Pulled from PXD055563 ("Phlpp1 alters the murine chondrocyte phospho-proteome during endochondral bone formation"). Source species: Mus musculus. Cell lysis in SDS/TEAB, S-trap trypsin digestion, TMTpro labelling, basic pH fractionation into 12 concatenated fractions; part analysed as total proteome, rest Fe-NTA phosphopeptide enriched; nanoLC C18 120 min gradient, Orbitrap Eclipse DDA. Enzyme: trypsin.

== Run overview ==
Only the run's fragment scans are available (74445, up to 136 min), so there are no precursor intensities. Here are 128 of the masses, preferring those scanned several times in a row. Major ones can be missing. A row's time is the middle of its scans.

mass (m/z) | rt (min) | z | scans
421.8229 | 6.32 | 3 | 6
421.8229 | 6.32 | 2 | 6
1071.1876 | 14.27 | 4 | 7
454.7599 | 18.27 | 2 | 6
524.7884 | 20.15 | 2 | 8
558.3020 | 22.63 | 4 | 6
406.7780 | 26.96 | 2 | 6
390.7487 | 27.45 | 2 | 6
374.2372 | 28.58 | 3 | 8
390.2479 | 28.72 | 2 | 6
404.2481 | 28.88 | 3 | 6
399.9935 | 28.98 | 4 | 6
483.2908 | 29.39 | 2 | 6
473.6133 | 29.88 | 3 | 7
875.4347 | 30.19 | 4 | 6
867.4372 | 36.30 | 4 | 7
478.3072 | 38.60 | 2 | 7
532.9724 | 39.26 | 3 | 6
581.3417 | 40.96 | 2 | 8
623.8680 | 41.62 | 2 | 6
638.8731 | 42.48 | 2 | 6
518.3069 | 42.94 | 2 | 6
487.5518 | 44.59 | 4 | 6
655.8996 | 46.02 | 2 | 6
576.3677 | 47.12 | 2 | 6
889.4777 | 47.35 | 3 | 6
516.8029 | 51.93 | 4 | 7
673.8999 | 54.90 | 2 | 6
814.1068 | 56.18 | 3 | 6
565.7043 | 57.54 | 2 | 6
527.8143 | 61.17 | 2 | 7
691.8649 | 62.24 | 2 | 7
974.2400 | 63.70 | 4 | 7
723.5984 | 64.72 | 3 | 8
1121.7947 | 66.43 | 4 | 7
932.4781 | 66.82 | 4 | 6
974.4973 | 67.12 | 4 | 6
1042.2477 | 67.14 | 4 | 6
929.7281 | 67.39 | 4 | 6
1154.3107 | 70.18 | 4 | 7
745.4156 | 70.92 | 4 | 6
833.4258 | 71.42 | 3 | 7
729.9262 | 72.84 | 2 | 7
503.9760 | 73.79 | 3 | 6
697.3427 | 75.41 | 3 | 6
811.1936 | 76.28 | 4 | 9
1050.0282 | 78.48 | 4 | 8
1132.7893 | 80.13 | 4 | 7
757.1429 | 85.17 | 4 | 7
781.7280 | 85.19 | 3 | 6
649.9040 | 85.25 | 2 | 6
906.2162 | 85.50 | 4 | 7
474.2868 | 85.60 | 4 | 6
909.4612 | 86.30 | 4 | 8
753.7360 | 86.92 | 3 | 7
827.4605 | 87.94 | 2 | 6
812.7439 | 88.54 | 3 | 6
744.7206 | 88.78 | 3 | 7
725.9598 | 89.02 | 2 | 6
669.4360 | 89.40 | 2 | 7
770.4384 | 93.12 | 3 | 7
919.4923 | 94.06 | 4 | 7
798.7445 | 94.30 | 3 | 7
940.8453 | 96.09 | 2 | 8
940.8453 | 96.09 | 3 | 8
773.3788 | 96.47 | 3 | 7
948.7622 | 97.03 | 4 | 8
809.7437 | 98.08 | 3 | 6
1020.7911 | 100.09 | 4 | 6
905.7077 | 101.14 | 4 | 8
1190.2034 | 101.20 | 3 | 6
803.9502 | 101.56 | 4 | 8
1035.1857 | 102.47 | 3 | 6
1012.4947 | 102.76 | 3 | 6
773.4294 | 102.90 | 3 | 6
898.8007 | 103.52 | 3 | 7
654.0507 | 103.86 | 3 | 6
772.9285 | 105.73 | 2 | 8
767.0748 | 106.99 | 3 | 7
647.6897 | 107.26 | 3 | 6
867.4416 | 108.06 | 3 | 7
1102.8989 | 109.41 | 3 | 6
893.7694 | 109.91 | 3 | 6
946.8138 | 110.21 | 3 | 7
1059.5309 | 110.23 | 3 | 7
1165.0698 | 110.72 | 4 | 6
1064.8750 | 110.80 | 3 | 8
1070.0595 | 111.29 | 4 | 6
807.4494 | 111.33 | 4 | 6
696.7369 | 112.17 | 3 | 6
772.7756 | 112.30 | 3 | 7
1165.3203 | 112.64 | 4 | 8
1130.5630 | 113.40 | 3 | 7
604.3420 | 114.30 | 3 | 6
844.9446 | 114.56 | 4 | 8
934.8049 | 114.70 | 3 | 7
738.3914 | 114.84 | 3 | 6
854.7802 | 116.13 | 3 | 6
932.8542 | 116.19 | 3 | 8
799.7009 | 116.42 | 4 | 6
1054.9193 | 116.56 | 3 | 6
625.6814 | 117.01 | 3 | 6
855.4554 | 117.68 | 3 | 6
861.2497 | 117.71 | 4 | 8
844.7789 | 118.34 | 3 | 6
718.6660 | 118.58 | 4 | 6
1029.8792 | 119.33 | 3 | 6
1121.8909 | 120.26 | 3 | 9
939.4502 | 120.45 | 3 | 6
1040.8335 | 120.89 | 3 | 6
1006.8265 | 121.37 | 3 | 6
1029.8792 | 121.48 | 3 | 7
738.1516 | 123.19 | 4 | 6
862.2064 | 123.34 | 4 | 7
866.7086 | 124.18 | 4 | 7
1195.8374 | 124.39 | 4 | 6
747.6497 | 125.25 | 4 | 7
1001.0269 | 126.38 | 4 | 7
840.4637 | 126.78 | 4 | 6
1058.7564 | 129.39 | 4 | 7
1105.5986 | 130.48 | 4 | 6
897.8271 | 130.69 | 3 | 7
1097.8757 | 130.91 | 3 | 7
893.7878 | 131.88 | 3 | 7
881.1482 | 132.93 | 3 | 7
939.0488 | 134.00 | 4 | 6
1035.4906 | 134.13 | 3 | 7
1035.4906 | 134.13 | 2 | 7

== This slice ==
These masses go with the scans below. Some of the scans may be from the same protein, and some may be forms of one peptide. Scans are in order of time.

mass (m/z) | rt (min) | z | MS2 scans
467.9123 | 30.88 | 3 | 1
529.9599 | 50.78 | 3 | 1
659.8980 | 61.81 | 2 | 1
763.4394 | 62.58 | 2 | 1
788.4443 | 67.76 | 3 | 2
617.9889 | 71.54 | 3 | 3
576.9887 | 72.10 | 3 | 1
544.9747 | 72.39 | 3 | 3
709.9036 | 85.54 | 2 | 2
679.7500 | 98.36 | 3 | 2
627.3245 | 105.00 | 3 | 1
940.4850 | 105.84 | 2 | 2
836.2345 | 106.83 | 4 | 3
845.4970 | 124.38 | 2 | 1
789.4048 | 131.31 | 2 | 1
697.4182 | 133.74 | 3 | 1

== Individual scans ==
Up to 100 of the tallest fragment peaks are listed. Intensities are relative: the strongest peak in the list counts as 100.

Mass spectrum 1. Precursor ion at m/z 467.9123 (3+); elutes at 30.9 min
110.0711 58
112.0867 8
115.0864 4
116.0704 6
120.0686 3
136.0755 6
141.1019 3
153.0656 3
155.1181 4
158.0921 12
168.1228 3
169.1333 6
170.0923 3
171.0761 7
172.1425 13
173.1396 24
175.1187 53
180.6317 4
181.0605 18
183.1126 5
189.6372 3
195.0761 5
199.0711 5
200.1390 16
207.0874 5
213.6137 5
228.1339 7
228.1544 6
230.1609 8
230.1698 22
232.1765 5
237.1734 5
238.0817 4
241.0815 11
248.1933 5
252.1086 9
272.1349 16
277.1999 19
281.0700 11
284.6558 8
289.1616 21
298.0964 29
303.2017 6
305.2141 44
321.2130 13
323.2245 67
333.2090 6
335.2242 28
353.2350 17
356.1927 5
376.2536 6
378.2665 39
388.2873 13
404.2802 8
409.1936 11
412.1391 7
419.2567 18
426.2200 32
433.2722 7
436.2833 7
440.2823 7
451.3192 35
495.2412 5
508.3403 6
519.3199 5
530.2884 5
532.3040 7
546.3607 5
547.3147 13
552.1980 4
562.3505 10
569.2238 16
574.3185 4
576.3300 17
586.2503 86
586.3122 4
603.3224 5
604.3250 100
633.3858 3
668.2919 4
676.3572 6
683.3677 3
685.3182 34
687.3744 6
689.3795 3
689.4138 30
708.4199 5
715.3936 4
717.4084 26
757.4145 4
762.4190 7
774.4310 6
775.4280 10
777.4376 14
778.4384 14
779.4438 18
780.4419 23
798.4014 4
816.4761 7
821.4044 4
Likeliest peptide: [TMTpro]-Q[Ammonia-loss]STIVC[Carbamidomethyl]HNR - doubtful
Fragment annotation:
110.0711,Imm-H
112.0867,Imm-R-NH3
158.0921,y1-NH3
175.1187,y1
213.6137,y3++
272.1349,y2-NH3
289.1616,y2
305.2141,intact tag
409.1936,y3-NH3
412.1391,internal C[Carbamidomethyl]HN
426.2200,y3
569.2238,y4-NH3
576.3300,a3
586.2503,y4
586.3122,b3-H2O
604.3250,b3
668.2919,y5-NH3
685.3182,y5
689.4138,a4
717.4084,b4
798.4014,y6
816.4761,b5

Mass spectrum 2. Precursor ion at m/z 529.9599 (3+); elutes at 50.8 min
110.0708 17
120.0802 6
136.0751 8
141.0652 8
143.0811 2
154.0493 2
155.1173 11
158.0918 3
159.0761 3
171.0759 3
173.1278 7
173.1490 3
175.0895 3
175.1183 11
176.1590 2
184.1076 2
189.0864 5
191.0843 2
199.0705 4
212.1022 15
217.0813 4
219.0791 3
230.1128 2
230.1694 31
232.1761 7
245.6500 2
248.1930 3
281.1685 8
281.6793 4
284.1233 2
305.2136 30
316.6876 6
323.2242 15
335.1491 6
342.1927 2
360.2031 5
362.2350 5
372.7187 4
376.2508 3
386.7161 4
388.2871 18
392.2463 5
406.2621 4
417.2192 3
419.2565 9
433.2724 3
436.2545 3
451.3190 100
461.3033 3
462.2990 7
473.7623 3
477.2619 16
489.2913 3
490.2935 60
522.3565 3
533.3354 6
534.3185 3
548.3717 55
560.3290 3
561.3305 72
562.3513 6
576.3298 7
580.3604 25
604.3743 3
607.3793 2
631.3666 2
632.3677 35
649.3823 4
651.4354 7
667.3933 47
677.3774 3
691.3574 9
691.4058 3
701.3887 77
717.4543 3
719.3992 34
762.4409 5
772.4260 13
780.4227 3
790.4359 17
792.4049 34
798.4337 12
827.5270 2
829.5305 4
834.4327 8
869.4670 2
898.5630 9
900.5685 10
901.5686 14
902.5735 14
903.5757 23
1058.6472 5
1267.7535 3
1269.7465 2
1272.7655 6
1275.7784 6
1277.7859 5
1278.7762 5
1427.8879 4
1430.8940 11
Likeliest peptide: [TMTpro]-GGAAASAMSEK[TMTpro] - confident
Fragment annotation:
141.0652,internal AS-H2O
143.0811,internal AA
159.0761,internal AS
189.0864,internal SE-CO
191.0843,internal MS-CO
199.0705,internal SE-H2O
212.1022,internal AAS-H2O
217.0813,internal SE
219.0791,internal MS
230.1128,internal AAS
281.6793,y2-H2O++
305.2136,intact tag
362.2350,b1
419.2565,b2
451.3190,y1
462.2990,a3
490.2935,b3
533.3354,a4
561.3305,b4
562.3513,y2-H2O
580.3604,y2
604.3743,a5
632.3677,b5
649.3823,y3-H2O
667.3933,y3
691.4058,a6
701.3887,b6-H2O
719.3992,b6
762.4409,a7
772.4260,b7-H2O
780.4227,y4-H2O
790.4359,b7
798.4337,y4
869.4670,y5

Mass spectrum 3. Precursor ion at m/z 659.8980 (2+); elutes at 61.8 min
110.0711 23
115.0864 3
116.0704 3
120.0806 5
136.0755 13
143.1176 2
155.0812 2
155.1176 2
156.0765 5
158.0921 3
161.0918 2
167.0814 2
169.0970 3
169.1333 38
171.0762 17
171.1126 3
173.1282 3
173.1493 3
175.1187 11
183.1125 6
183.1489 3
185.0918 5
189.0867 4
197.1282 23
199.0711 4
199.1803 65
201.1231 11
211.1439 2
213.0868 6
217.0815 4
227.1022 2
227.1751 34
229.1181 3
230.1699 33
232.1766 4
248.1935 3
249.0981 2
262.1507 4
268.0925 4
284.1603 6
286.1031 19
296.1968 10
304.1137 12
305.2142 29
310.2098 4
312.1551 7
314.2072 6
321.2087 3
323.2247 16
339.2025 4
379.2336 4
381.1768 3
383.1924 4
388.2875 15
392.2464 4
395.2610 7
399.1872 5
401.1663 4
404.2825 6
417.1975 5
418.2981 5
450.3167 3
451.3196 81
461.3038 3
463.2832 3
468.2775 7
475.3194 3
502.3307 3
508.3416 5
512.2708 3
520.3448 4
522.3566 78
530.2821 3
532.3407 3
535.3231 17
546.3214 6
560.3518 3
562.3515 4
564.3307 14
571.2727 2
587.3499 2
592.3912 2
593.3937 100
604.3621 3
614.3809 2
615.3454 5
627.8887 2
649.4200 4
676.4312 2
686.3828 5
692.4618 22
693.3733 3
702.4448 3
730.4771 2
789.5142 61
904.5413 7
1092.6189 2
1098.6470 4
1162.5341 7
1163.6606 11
Likeliest peptide: LLSTDPVAAK[TMTpro] - confident
Fragment annotation:
143.1176,internal VA-CO
161.0918,internal ST-CO
169.1333,internal PV-CO
171.0762,internal ST-H2O
171.1126,internal VA
173.1282,internal LS-CO
183.1125,internal LS-H2O
185.0918,internal DP-CO
189.0867,internal ST
197.1282,internal PV
199.0711,internal TD-H2O
199.1803,a2
201.1231,internal LS
213.0868,internal DP
217.0815,internal TD
227.1751,b2
286.1031,internal STD-H2O
296.1968,b3-H2O
304.1137,internal STD
305.2142,intact tag
312.1551,internal DPV
314.2072,b3
339.2025,internal PVAA
383.1924,internal DPVA
395.2610,y5++
401.1663,internal STDP
417.1975,internal LSTD
451.3196,y1
512.2708,b5-H2O
522.3566,y2
530.2821,b5
593.3937,y3
692.4618,y4
789.5142,y5
904.5413,y6
1092.6189,y8

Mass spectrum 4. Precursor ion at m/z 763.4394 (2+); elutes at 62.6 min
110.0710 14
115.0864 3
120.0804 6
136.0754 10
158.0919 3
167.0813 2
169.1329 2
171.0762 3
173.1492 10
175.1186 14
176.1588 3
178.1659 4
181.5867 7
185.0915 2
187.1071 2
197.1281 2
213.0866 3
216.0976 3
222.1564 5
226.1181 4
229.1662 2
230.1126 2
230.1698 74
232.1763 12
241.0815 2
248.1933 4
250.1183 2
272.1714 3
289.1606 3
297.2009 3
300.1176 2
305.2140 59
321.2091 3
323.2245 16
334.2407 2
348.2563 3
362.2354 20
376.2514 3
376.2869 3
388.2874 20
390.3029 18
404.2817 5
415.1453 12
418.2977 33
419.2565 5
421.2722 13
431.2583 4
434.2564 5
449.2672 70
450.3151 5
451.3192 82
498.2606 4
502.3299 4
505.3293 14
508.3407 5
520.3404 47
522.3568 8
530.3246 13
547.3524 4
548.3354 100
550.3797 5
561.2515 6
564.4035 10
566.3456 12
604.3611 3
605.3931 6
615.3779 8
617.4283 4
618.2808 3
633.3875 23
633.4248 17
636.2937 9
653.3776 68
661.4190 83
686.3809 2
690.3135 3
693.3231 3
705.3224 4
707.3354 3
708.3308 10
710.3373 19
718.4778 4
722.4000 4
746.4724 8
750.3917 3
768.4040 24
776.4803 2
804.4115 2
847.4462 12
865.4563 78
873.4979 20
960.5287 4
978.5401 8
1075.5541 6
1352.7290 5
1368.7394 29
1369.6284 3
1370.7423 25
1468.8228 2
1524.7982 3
Likeliest peptide: [TMTpro]-GSVLPN[Deamidated]SDK[TMTpro] - confident
Fragment annotation:
185.0915,internal PN[Deamidated]-CO
187.1071,internal SV
213.0866,internal PN[Deamidated]
300.1176,internal PN[Deamidated]S
305.2140,intact tag
334.2407,a1
362.2354,b1
415.1453,internal PN[Deamidated]SD
421.2722,a2
431.2583,b2-H2O
449.2672,b2
451.3192,y1
520.3404,a3
530.3246,b3-H2O
548.3354,b3
566.3456,y2
633.4248,a4
653.3776,y3
661.4190,b4
750.3917,y4-H2O
768.4040,y4
847.4462,y5-H2O
865.4563,y5
873.4979,b6
960.5287,b7
978.5401,y6
1075.5541,b8

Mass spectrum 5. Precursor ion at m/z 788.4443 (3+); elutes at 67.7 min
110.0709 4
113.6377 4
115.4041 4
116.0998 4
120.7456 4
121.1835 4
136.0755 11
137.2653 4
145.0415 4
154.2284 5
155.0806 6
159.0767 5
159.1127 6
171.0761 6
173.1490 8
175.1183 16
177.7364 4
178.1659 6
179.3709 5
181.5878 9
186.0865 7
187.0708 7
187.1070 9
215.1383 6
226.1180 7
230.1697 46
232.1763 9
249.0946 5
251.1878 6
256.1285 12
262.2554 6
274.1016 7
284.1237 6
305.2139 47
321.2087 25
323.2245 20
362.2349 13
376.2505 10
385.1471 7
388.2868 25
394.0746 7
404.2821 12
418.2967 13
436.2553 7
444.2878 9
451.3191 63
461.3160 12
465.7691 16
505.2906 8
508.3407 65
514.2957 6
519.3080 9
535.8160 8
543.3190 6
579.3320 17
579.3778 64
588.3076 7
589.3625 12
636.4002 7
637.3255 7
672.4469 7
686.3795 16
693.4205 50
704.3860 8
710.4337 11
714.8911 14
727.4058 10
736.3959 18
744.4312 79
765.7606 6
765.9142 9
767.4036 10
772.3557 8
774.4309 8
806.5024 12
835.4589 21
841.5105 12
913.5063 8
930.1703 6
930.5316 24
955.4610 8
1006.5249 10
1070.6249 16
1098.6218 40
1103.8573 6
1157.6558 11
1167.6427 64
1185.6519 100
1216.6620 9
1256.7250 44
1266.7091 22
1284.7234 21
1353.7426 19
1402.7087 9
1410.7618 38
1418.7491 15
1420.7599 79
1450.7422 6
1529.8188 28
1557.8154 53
Likeliest peptide: [TMTpro]-RPADVSPASVSGELNAGK[TMTpro] - confident
Fragment annotation:
159.0767,internal AS
159.1127,internal VS-CO
186.0865,internal NA
187.0708,internal AD
187.1070,internal VS
256.1285,internal SPA
274.1016,internal SGE
284.1237,internal PAD
305.2139,intact tag
451.3191,y1
461.3160,b1
465.7691,b6++
505.2906,b7-H2O++
508.3407,y2
514.2957,b7++
579.3778,y3
686.3795,b11++
693.4205,y4
714.8911,b12++
727.4058,b4-NH3
744.4312,b4
806.5024,y5
913.5063,b6-NH3
930.5316,b6
1070.6249,a8
1098.6218,b8
1157.6558,a9
1167.6427,b9-H2O
1185.6519,b9
1256.7250,a10
1266.7091,b10-H2O
1284.7234,b10
1353.7426,b11-H2O
1410.7618,b12-H2O
1529.8188,a13
1557.8154,b13

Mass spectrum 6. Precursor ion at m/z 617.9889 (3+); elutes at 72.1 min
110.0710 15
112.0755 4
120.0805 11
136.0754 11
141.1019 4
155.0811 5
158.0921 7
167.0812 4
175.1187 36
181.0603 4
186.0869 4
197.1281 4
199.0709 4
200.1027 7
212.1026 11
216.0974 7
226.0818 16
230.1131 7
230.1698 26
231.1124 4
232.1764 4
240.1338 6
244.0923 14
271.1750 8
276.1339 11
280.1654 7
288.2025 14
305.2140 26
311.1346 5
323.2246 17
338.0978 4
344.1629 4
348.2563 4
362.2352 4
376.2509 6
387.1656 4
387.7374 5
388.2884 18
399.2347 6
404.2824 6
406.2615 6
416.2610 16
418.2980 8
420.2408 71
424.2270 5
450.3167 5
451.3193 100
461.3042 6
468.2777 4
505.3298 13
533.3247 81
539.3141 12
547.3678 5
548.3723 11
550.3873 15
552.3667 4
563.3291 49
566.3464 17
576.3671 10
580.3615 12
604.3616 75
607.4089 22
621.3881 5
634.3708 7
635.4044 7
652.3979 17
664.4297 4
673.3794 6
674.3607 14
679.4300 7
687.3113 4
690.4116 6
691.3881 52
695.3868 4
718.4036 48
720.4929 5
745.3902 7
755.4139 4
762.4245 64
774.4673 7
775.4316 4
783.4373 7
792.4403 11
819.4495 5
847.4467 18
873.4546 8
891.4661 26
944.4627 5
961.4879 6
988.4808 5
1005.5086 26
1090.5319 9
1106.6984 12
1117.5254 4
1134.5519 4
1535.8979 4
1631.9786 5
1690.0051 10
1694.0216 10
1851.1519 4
Likeliest peptide: [TMTpro]-DIANENEAQFQIR - confident
Fragment annotation:
120.0805,Imm-F
158.0921,y1-NH3
175.1187,y1
186.0869,internal AN
200.1027,internal AQ
216.0974,internal NE-CO
226.0818,internal NE-H2O
244.0923,internal NE
271.1750,y2-NH3
276.1339,internal QF
288.2025,y2
305.2140,intact tag
399.2347,y3-NH3
416.2610,y3
420.2408,b1
505.3298,a2
533.3247,b2
563.3291,y4
576.3671,a3
604.3616,b3
674.3607,y5-NH3
690.4116,a4
691.3881,y5
718.4036,b4
762.4245,y6
819.4495,a5
847.4467,b5
873.4546,y7-H2O
891.4661,y7
944.4627,b6-NH3
961.4879,b6
988.4808,y8-NH3
1005.5086,y8
1090.5319,b7
1117.5254,y9-NH3
1134.5519,y9

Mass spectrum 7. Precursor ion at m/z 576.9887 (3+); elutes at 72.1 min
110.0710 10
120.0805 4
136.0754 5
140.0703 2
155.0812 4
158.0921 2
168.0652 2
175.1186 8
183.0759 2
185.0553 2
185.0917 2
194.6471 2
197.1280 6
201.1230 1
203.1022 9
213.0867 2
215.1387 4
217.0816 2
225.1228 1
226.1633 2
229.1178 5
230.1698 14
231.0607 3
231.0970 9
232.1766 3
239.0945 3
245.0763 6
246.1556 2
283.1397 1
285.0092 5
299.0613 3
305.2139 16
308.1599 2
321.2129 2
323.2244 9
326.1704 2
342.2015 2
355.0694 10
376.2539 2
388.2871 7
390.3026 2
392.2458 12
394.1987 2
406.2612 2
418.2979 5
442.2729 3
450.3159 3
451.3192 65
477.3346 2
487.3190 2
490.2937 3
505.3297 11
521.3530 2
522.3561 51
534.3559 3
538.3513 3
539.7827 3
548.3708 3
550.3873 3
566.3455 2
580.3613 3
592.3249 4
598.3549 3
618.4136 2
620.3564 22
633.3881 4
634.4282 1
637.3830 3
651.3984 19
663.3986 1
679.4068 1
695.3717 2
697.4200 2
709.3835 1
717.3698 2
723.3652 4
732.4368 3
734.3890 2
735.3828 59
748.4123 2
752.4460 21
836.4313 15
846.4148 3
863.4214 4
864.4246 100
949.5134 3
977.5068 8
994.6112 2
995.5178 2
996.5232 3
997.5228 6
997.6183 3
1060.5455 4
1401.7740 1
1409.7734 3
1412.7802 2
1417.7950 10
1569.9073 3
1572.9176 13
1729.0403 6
Likeliest peptide: [TMTpro]-SIDDEITEAK[TMTpro] - confident
Fragment annotation:
197.1280,internal IT-H2O
201.1230,internal ID-CO
203.1022,internal TE-CO
213.0867,internal TE-H2O
215.1387,internal IT
217.0816,internal DE-CO
226.1633,y1++
229.1178,internal ID
231.0607,internal DD
231.0970,internal TE
245.0763,internal DE
305.2139,intact tag
392.2458,b1
451.3192,y1
477.3346,a2
487.3190,b2-H2O
505.3297,b2
522.3561,y2
620.3564,b3
633.3881,y3-H2O
651.3984,y3
717.3698,b4-H2O
735.3828,b4
752.4460,y4
836.4313,a5
846.4148,b5-H2O
864.4246,b5
949.5134,a6
977.5068,b6
1060.5455,b7-H2O

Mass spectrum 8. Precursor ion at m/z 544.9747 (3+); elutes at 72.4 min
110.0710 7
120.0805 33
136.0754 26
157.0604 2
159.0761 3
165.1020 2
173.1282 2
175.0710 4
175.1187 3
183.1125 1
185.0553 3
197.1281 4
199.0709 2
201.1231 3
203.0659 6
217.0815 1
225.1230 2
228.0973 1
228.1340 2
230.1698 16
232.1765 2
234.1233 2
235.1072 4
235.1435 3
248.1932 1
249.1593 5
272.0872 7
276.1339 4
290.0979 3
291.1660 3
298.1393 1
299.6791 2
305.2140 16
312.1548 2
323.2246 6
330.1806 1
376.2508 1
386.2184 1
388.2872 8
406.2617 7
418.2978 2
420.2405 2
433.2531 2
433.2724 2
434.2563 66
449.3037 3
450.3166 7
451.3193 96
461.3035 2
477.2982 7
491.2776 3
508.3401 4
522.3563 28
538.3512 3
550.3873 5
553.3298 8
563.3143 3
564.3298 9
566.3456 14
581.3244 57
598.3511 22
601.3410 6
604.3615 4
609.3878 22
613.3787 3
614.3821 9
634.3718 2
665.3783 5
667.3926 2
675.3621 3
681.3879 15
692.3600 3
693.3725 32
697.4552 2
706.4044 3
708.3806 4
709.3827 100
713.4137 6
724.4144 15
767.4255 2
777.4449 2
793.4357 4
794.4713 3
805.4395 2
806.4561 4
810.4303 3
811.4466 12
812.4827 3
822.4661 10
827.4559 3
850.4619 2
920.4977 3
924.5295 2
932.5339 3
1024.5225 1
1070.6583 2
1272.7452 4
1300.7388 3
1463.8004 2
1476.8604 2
Likeliest peptide: [TMTpro]-EFQLSDSAK[TMTpro] - confident
Fragment annotation:
120.0805,Imm-F
159.0761,internal SA
173.1282,internal LS-CO
175.0710,internal SD-CO
183.1125,internal LS-H2O
185.0553,internal SD-H2O
201.1231,internal LS
203.0659,internal SD
272.0872,internal SDS-H2O
276.1339,internal FQ
290.0979,internal SDS
305.2140,intact tag
406.2617,a1
434.2563,b1
451.3193,y1
522.3563,y2
553.3298,a2
563.3143,b2-H2O
581.3244,b2
609.3878,y3
681.3879,a3
692.3600,b3-NH3
706.4044,y4-H2O
709.3827,b3
724.4144,y4
793.4357,y5-H2O
794.4713,a4
805.4395,b4-NH3
811.4466,y5
822.4661,b4
924.5295,y6
1024.5225,b6

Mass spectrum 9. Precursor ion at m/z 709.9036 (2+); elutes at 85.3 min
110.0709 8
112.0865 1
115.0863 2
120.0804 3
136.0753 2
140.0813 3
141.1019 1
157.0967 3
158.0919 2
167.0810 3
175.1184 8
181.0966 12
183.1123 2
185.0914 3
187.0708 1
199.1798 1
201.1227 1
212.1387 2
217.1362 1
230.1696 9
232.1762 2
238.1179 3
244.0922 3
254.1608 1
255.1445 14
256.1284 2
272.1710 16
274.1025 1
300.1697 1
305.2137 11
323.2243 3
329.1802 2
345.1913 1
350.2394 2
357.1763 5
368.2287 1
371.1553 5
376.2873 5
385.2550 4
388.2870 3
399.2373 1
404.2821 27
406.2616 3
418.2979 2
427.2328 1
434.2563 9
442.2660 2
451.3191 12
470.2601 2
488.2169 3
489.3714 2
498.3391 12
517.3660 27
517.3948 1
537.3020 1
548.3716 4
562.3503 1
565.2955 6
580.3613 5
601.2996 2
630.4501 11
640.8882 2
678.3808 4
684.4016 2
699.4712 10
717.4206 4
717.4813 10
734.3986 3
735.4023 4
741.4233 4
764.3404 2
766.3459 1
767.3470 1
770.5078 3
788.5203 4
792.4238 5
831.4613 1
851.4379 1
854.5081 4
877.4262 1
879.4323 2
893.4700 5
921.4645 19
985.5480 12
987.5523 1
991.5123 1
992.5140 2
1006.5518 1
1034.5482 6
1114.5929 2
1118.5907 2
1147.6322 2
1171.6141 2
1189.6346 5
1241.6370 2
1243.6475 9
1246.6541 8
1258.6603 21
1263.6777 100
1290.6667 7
Likeliest peptide: [TMTpro]-EMLGGEIIPR - confident
Fragment annotation:
112.0865,Imm-R-NH3
158.0919,y1-NH3
175.1184,y1
244.0922,internal GGE
254.1608,y2-H2O
255.1445,y2-NH3
272.1710,y2
305.2137,intact tag
357.1763,internal LGGE
368.2287,y3-NH3
385.2550,y3
406.2616,a1
434.2563,b1
498.3391,y4
537.3020,a2
565.2955,b2
678.3808,b3
684.4016,y6
735.4023,b4
741.4233,y7
792.4238,b5
854.5081,y8
893.4700,a6
921.4645,b6
985.5480,y9
1006.5518,a7
1034.5482,b7
1147.6322,b8

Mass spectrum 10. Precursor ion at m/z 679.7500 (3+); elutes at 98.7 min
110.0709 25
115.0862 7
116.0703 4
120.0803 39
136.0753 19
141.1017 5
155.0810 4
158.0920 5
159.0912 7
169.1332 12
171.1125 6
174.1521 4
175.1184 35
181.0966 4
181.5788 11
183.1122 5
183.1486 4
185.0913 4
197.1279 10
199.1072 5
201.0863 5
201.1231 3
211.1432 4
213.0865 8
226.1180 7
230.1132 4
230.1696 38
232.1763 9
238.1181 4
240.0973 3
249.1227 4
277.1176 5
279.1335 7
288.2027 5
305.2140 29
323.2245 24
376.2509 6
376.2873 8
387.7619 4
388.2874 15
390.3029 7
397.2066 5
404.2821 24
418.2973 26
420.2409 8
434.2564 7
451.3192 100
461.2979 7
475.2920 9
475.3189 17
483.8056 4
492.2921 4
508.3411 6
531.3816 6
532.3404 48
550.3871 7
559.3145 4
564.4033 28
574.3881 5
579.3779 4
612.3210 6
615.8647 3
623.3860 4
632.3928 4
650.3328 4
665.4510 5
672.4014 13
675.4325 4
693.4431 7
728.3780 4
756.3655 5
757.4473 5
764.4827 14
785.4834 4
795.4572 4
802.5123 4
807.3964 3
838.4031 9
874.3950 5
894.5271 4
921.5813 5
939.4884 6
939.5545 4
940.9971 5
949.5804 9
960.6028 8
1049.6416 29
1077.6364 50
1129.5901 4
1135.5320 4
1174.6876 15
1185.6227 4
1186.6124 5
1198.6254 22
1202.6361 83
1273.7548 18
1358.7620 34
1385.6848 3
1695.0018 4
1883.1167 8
Likeliest peptide: [TMTpro]-RDLLFQPVAELK[TMTpro] - confident
Fragment annotation:
120.0803,Imm-F
305.2140,intact tag
397.2066,internal PVAE
451.3192,y1
475.2920,b5++
559.3145,b2-NH3
564.4033,y2
672.4014,b3-NH3
675.4325,y3-H2O
693.4431,y3
764.4827,y4
785.4834,b4-NH3
802.5123,b4
921.5813,a5
949.5804,b5
960.6028,y6
1049.6416,a6
1077.6364,b6
1174.6876,b7
1273.7548,b8

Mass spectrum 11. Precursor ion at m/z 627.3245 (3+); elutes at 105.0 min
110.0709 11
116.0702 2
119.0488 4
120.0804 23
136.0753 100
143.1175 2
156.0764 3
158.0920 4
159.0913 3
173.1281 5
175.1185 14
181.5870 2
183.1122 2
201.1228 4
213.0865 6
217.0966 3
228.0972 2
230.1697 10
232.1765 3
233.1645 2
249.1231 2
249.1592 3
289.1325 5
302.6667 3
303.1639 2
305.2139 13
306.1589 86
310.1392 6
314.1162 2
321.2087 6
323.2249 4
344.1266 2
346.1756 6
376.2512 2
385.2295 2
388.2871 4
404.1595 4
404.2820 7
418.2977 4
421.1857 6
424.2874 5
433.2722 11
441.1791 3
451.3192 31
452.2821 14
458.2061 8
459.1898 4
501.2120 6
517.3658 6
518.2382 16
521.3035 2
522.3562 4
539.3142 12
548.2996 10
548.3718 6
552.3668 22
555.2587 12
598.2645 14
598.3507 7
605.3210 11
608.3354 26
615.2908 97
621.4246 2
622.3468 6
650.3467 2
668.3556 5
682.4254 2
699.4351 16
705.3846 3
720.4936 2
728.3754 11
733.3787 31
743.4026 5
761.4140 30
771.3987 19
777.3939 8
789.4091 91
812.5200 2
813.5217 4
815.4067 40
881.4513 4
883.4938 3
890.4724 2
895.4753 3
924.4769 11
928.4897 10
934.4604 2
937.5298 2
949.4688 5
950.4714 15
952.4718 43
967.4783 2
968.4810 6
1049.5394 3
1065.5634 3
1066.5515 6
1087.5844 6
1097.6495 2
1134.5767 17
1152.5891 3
Likeliest peptide: [TMTpro]-FSSYYLSLPPDMR - confident
Fragment annotation:
120.0804,Imm-F
136.0753,Imm-Y
158.0920,y1-NH3
173.1281,internal LS-CO
175.1185,y1
183.1122,internal LS-H2O
201.1228,internal LS
213.0865,internal PD
289.1325,y2-NH3
305.2139,intact tag
306.1589,y2
310.1392,internal PPD
344.1266,internal PDM
404.1595,y3-NH3
421.1857,y3
424.2874,a1
441.1791,internal PPDM
452.2821,b1
501.2120,y4-NH3
518.2382,y4
521.3035,b2-H2O
539.3142,b2
598.2645,y5-NH3
598.3507,a3
608.3354,b3-H2O
615.2908,y5
728.3754,y6
761.4140,a4
771.3987,b4-H2O
789.4091,b4
815.4067,y7
924.4769,a5
928.4897,y8
934.4604,b5-H2O
952.4718,b5
1065.5634,b6
1134.5767,b7-H2O
1152.5891,b7
Probable second peptide in the scan: [TMTpro]-QDGQFSVLFTK[TMTpro], 3+, precursor 626.69. Ions: y1 451.3192, b2 548.2996, y2 552.3668, b3 605.3210, y3 699.4351, b4 733.3787, y4 812.5200, b6 967.4783, b7 1066.5515

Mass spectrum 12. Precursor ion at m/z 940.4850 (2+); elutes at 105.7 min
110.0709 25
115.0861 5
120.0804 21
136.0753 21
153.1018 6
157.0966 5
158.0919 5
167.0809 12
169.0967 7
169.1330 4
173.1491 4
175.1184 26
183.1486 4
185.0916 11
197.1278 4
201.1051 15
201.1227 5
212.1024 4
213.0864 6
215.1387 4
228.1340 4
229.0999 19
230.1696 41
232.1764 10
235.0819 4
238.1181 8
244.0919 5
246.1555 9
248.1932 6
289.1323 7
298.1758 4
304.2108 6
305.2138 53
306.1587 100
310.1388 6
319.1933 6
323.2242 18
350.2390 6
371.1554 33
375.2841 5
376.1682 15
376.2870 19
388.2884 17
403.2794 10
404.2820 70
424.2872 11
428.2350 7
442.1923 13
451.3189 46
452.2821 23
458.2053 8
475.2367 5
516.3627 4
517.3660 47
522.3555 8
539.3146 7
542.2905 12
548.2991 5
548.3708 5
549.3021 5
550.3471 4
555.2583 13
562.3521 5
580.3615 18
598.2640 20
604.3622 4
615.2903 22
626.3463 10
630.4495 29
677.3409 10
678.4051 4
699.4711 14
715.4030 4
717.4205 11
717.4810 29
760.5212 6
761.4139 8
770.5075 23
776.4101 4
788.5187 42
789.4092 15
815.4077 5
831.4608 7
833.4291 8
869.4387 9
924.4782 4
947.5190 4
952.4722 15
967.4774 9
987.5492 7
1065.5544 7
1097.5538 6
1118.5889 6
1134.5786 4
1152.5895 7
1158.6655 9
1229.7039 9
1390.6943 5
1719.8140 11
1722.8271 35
Same neutral mass as scan 11, in a different charge state. Shared peaks include that scan's b4, b5, b6, b7, y1, y2, y5 and y7.
Likeliest peptide: [TMTpro]-FSSYYLSLPPDMR - confident
Fragment annotation:
120.0804,Imm-F
136.0753,Imm-Y
158.0919,y1-NH3
175.1184,y1
289.1323,y2-NH3
298.1758,internal SLP
305.2138,intact tag
306.1587,y2
310.1388,internal PPD
424.2872,a1
452.2821,b1
539.3146,b2
598.2640,y5-NH3
615.2903,y5
626.3463,b3
761.4139,a4
789.4092,b4
815.4077,y7
924.4782,a5
952.4722,b5
1065.5544,b6
1134.5786,b7-H2O
1152.5895,b7

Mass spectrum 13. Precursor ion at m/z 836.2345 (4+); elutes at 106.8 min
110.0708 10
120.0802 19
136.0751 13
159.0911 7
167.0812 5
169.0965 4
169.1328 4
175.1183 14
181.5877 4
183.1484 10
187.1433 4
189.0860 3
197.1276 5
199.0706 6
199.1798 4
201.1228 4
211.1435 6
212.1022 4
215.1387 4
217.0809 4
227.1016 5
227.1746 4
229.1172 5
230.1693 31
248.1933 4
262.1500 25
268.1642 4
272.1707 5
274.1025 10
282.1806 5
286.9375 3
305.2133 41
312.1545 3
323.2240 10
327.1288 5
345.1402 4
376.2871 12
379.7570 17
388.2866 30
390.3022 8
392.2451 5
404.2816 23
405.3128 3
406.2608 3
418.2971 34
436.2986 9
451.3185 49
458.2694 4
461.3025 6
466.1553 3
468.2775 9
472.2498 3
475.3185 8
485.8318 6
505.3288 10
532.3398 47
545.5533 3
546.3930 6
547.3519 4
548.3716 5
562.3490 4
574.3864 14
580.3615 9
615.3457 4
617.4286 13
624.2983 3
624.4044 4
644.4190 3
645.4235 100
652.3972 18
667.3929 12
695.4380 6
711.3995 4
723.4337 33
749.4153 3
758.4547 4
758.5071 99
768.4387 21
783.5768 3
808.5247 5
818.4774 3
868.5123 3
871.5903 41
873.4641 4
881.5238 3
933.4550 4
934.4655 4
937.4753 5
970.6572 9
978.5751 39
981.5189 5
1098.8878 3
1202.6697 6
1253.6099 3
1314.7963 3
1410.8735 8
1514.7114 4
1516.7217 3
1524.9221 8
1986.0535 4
Likeliest peptide: [TMTpro]-LNIIIVSEGAIDM[Oxidation]QNK[TMTpro]PITSEK[TMTpro] - confident
Fragment annotation:
183.1484,internal PI-CO
187.1433,internal IT-CO
189.0860,internal TS
197.1276,internal IT-H2O
199.0706,internal SE-H2O
199.1798,internal II-CO
201.1228,internal ID-CO
211.1435,internal PI
215.1387,internal IT
217.0809,internal SE
227.1746,internal II
229.1172,internal ID
274.1025,internal SEG
305.2133,intact tag
345.1402,internal SEGA
390.3022,a1
418.2971,b1
451.3185,y1
532.3398,b2
547.3519,internal NK[TMTpro]
562.3490,y2-H2O
580.3615,y2
617.4286,a3
645.4235,b3
667.3929,y3
758.5071,b4
768.4387,y4
818.4774,y9-NH3++
871.5903,b5
881.5238,y5
970.6572,b6
978.5751,y6
1314.7963,b10
1410.8735,y7
1524.9221,y8

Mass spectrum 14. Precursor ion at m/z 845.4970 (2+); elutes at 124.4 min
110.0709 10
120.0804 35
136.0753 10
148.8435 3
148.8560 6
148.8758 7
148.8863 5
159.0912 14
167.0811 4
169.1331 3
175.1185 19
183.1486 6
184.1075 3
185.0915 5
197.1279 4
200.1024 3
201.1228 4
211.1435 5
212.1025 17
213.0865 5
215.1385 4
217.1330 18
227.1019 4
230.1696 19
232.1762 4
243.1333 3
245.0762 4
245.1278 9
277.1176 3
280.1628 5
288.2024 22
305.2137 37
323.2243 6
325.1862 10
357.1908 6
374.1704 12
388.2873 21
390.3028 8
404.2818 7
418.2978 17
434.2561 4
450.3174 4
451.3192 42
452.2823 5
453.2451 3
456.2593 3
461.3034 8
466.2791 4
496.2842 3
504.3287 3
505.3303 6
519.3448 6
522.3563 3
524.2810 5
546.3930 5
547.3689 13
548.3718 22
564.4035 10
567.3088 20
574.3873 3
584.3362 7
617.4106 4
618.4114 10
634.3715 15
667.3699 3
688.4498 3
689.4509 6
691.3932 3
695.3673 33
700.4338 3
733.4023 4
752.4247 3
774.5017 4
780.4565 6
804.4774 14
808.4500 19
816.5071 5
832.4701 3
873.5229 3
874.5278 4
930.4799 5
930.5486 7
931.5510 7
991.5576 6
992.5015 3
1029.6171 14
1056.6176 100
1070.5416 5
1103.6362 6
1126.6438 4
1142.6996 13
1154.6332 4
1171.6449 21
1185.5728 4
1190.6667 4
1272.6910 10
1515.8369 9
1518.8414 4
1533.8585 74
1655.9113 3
Likeliest peptide: [TMTpro]-LTN[Deamidated]GIWVLAELR - confident
Fragment annotation:
159.0912,Imm-W
175.1185,y1
288.2024,y2
305.2137,intact tag
357.1908,internal GIW
390.3028,a1
418.2978,b1
456.2593,internal GIWV
519.3448,b2
584.3362,y5-NH3
634.3715,b3
691.3932,b4
700.4338,y6
804.4774,b5
1056.6176,y9
1171.6449,y10
1272.6910,y11

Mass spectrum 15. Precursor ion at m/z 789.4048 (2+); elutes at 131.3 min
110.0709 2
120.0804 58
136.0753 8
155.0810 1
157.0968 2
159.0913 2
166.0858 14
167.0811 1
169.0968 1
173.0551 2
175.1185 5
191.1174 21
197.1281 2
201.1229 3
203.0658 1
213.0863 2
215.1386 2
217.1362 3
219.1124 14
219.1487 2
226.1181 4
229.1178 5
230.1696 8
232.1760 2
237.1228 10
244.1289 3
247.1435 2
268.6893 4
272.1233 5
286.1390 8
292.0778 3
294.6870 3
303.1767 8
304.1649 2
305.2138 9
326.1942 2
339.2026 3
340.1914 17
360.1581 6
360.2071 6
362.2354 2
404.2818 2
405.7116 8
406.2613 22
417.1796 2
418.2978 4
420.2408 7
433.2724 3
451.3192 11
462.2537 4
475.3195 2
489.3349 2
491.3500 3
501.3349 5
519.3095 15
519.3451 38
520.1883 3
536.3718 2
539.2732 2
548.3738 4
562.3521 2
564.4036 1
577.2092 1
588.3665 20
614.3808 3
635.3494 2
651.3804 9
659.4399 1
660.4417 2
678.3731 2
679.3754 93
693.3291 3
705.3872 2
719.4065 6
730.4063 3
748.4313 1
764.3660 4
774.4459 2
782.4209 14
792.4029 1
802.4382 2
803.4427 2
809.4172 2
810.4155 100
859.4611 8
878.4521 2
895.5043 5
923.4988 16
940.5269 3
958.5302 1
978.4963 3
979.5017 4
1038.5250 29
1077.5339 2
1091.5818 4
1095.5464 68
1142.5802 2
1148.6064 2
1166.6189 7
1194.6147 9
Likeliest peptide: [TMTpro]-TIC[Carbamidomethyl]MLDGVFAF - confident
Fragment annotation:
120.0804,Imm-F
157.0968,internal GV
166.0858,y1
173.0551,internal DG
201.1229,internal LD-CO
219.1124,y2-H2O
219.1487,internal VF-CO
229.1178,internal LD
237.1228,y2
247.1435,internal VF
272.1233,internal DGV
286.1390,internal LDG
292.0778,internal C[Carbamidomethyl]M
304.1649,internal GVF
305.2138,intact tag
360.1581,internal MLD
406.2613,b1
417.1796,internal MLDG
491.3500,a2
501.3349,b2-H2O
519.3451,b2
520.1883,internal C[Carbamidomethyl]MLD
651.3804,a3
679.3754,b3
782.4209,a4
792.4029,b4-H2O
810.4155,b4
895.5043,a5
923.4988,b5
1038.5250,b6
1077.5339,b7-H2O
1095.5464,b7
1166.6189,a8
1194.6147,b8

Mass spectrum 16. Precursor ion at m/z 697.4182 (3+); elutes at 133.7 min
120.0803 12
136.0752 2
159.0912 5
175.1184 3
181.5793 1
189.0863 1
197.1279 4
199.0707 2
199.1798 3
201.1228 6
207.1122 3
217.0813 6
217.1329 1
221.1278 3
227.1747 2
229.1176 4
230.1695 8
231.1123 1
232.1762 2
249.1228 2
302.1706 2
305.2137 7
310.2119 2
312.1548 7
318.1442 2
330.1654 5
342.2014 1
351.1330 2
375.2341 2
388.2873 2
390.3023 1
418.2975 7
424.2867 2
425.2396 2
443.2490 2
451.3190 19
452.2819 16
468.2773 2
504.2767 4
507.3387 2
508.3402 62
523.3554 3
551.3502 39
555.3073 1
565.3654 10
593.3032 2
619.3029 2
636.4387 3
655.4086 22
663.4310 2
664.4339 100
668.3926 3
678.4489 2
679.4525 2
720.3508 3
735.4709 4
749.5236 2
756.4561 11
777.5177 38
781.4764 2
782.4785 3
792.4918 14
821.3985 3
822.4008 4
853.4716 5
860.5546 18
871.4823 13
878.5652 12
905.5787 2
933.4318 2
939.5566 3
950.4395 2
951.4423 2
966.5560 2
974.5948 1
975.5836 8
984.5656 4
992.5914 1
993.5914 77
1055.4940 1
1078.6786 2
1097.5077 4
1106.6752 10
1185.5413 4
Likeliest peptide: [TMTpro]-FVLITDILDTFGK[TMTpro] - confident
Fragment annotation:
120.0803,Imm-F
189.0863,internal TD-CO
199.0707,internal TD-H2O
199.1798,internal LI-CO
201.1228,internal DI-CO
217.0813,internal TD
221.1278,internal TF-CO
227.1747,internal LI
229.1176,internal DI
231.1123,internal TF-H2O
249.1228,internal TF
305.2137,intact tag
312.1548,internal ITD-H2O
330.1654,internal ITD
342.2014,internal DIL
424.2867,a1
443.2490,internal LITD
451.3190,y1
452.2819,b1
508.3402,y2
523.3554,a2
551.3502,b2
636.4387,a3
655.4086,y3
664.4339,b3
749.5236,a4
756.4561,y4
777.5177,b4
853.4716,y5-H2O
860.5546,b5-H2O
871.4823,y5
878.5652,b5
966.5560,y6-H2O
975.5836,b6-H2O
984.5656,y6
993.5914,b6
1078.6786,a7
1106.6752,b7

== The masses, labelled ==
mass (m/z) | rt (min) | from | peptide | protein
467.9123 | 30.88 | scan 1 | [TMTpro]-Q[Ammonia-loss]STIVC[Carbamidomethyl]HNR (only a guess) | Ddb1, if the peptide is right
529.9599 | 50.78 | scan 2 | [TMTpro]-GGAAASAMSEK[TMTpro] | Vps35l
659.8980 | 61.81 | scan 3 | LLSTDPVAAK[TMTpro] | Ap1b1
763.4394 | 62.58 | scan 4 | [TMTpro]-GSVLPN[Deamidated]SDK[TMTpro] | Scp2
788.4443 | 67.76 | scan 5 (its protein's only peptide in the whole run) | [TMTpro]-RPADVSPASVSGELNAGK[TMTpro] | Usp8 (rests on one peptide)
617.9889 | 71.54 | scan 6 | [TMTpro]-DIANENEAQFQIR | Ap1b1
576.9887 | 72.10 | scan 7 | [TMTpro]-SIDDEITEAK[TMTpro] | Prkaa1
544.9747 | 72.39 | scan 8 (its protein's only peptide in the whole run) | [TMTpro]-EFQLSDSAK[TMTpro] | Gna11 (rests on one peptide)
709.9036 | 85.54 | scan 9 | [TMTpro]-EMLGGEIIPR | Ddb1
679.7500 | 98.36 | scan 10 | [TMTpro]-RDLLFQPVAELK[TMTpro] | Pfkp
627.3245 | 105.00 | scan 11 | [TMTpro]-FSSYYLSLPPDMR | Asns
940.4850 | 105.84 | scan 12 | [TMTpro]-FSSYYLSLPPDMR | Asns
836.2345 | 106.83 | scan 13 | [TMTpro]-LNIIIVSEGAIDM[Oxidation]QNK[TMTpro]PITSEK[TMTpro] | Pfkp
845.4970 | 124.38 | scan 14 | [TMTpro]-LTN[Deamidated]GIWVLAELR | Ap1b1
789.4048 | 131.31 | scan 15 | [TMTpro]-TIC[Carbamidomethyl]MLDGVFAF | Asns
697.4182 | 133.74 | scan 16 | [TMTpro]-FVLITDILDTFGK[TMTpro] | Vps35l

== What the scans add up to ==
- Scans 2 and 16: 2 peptides of VPS35 endosomal protein-sorting factor-like (Vps35l, Q8BWQ6). These scans cover residues 147-157 and 231-243 of its 963 residues.
- Scans 3, 6 and 14: 3 peptides of AP-1 complex subunit beta-1 (Ap1b1, O35643). These scans cover residues 529-538, 849-861 and 899-910 of its 943 residues.
- Scans 10 and 13: 2 peptides of ATP-dependent 6-phosphofructokinase, platelet type (Pfkp, Q9WUA3). These scans cover residues 265-286 and 724-735 of its 784 residues.
- Scans 11, 12 and 15: 2 peptides of Asparagine synthetase [glutamine-hydrolyzing] (Asns, Q61024). These scans cover residues 113-123 and 425-437 of its 561 residues.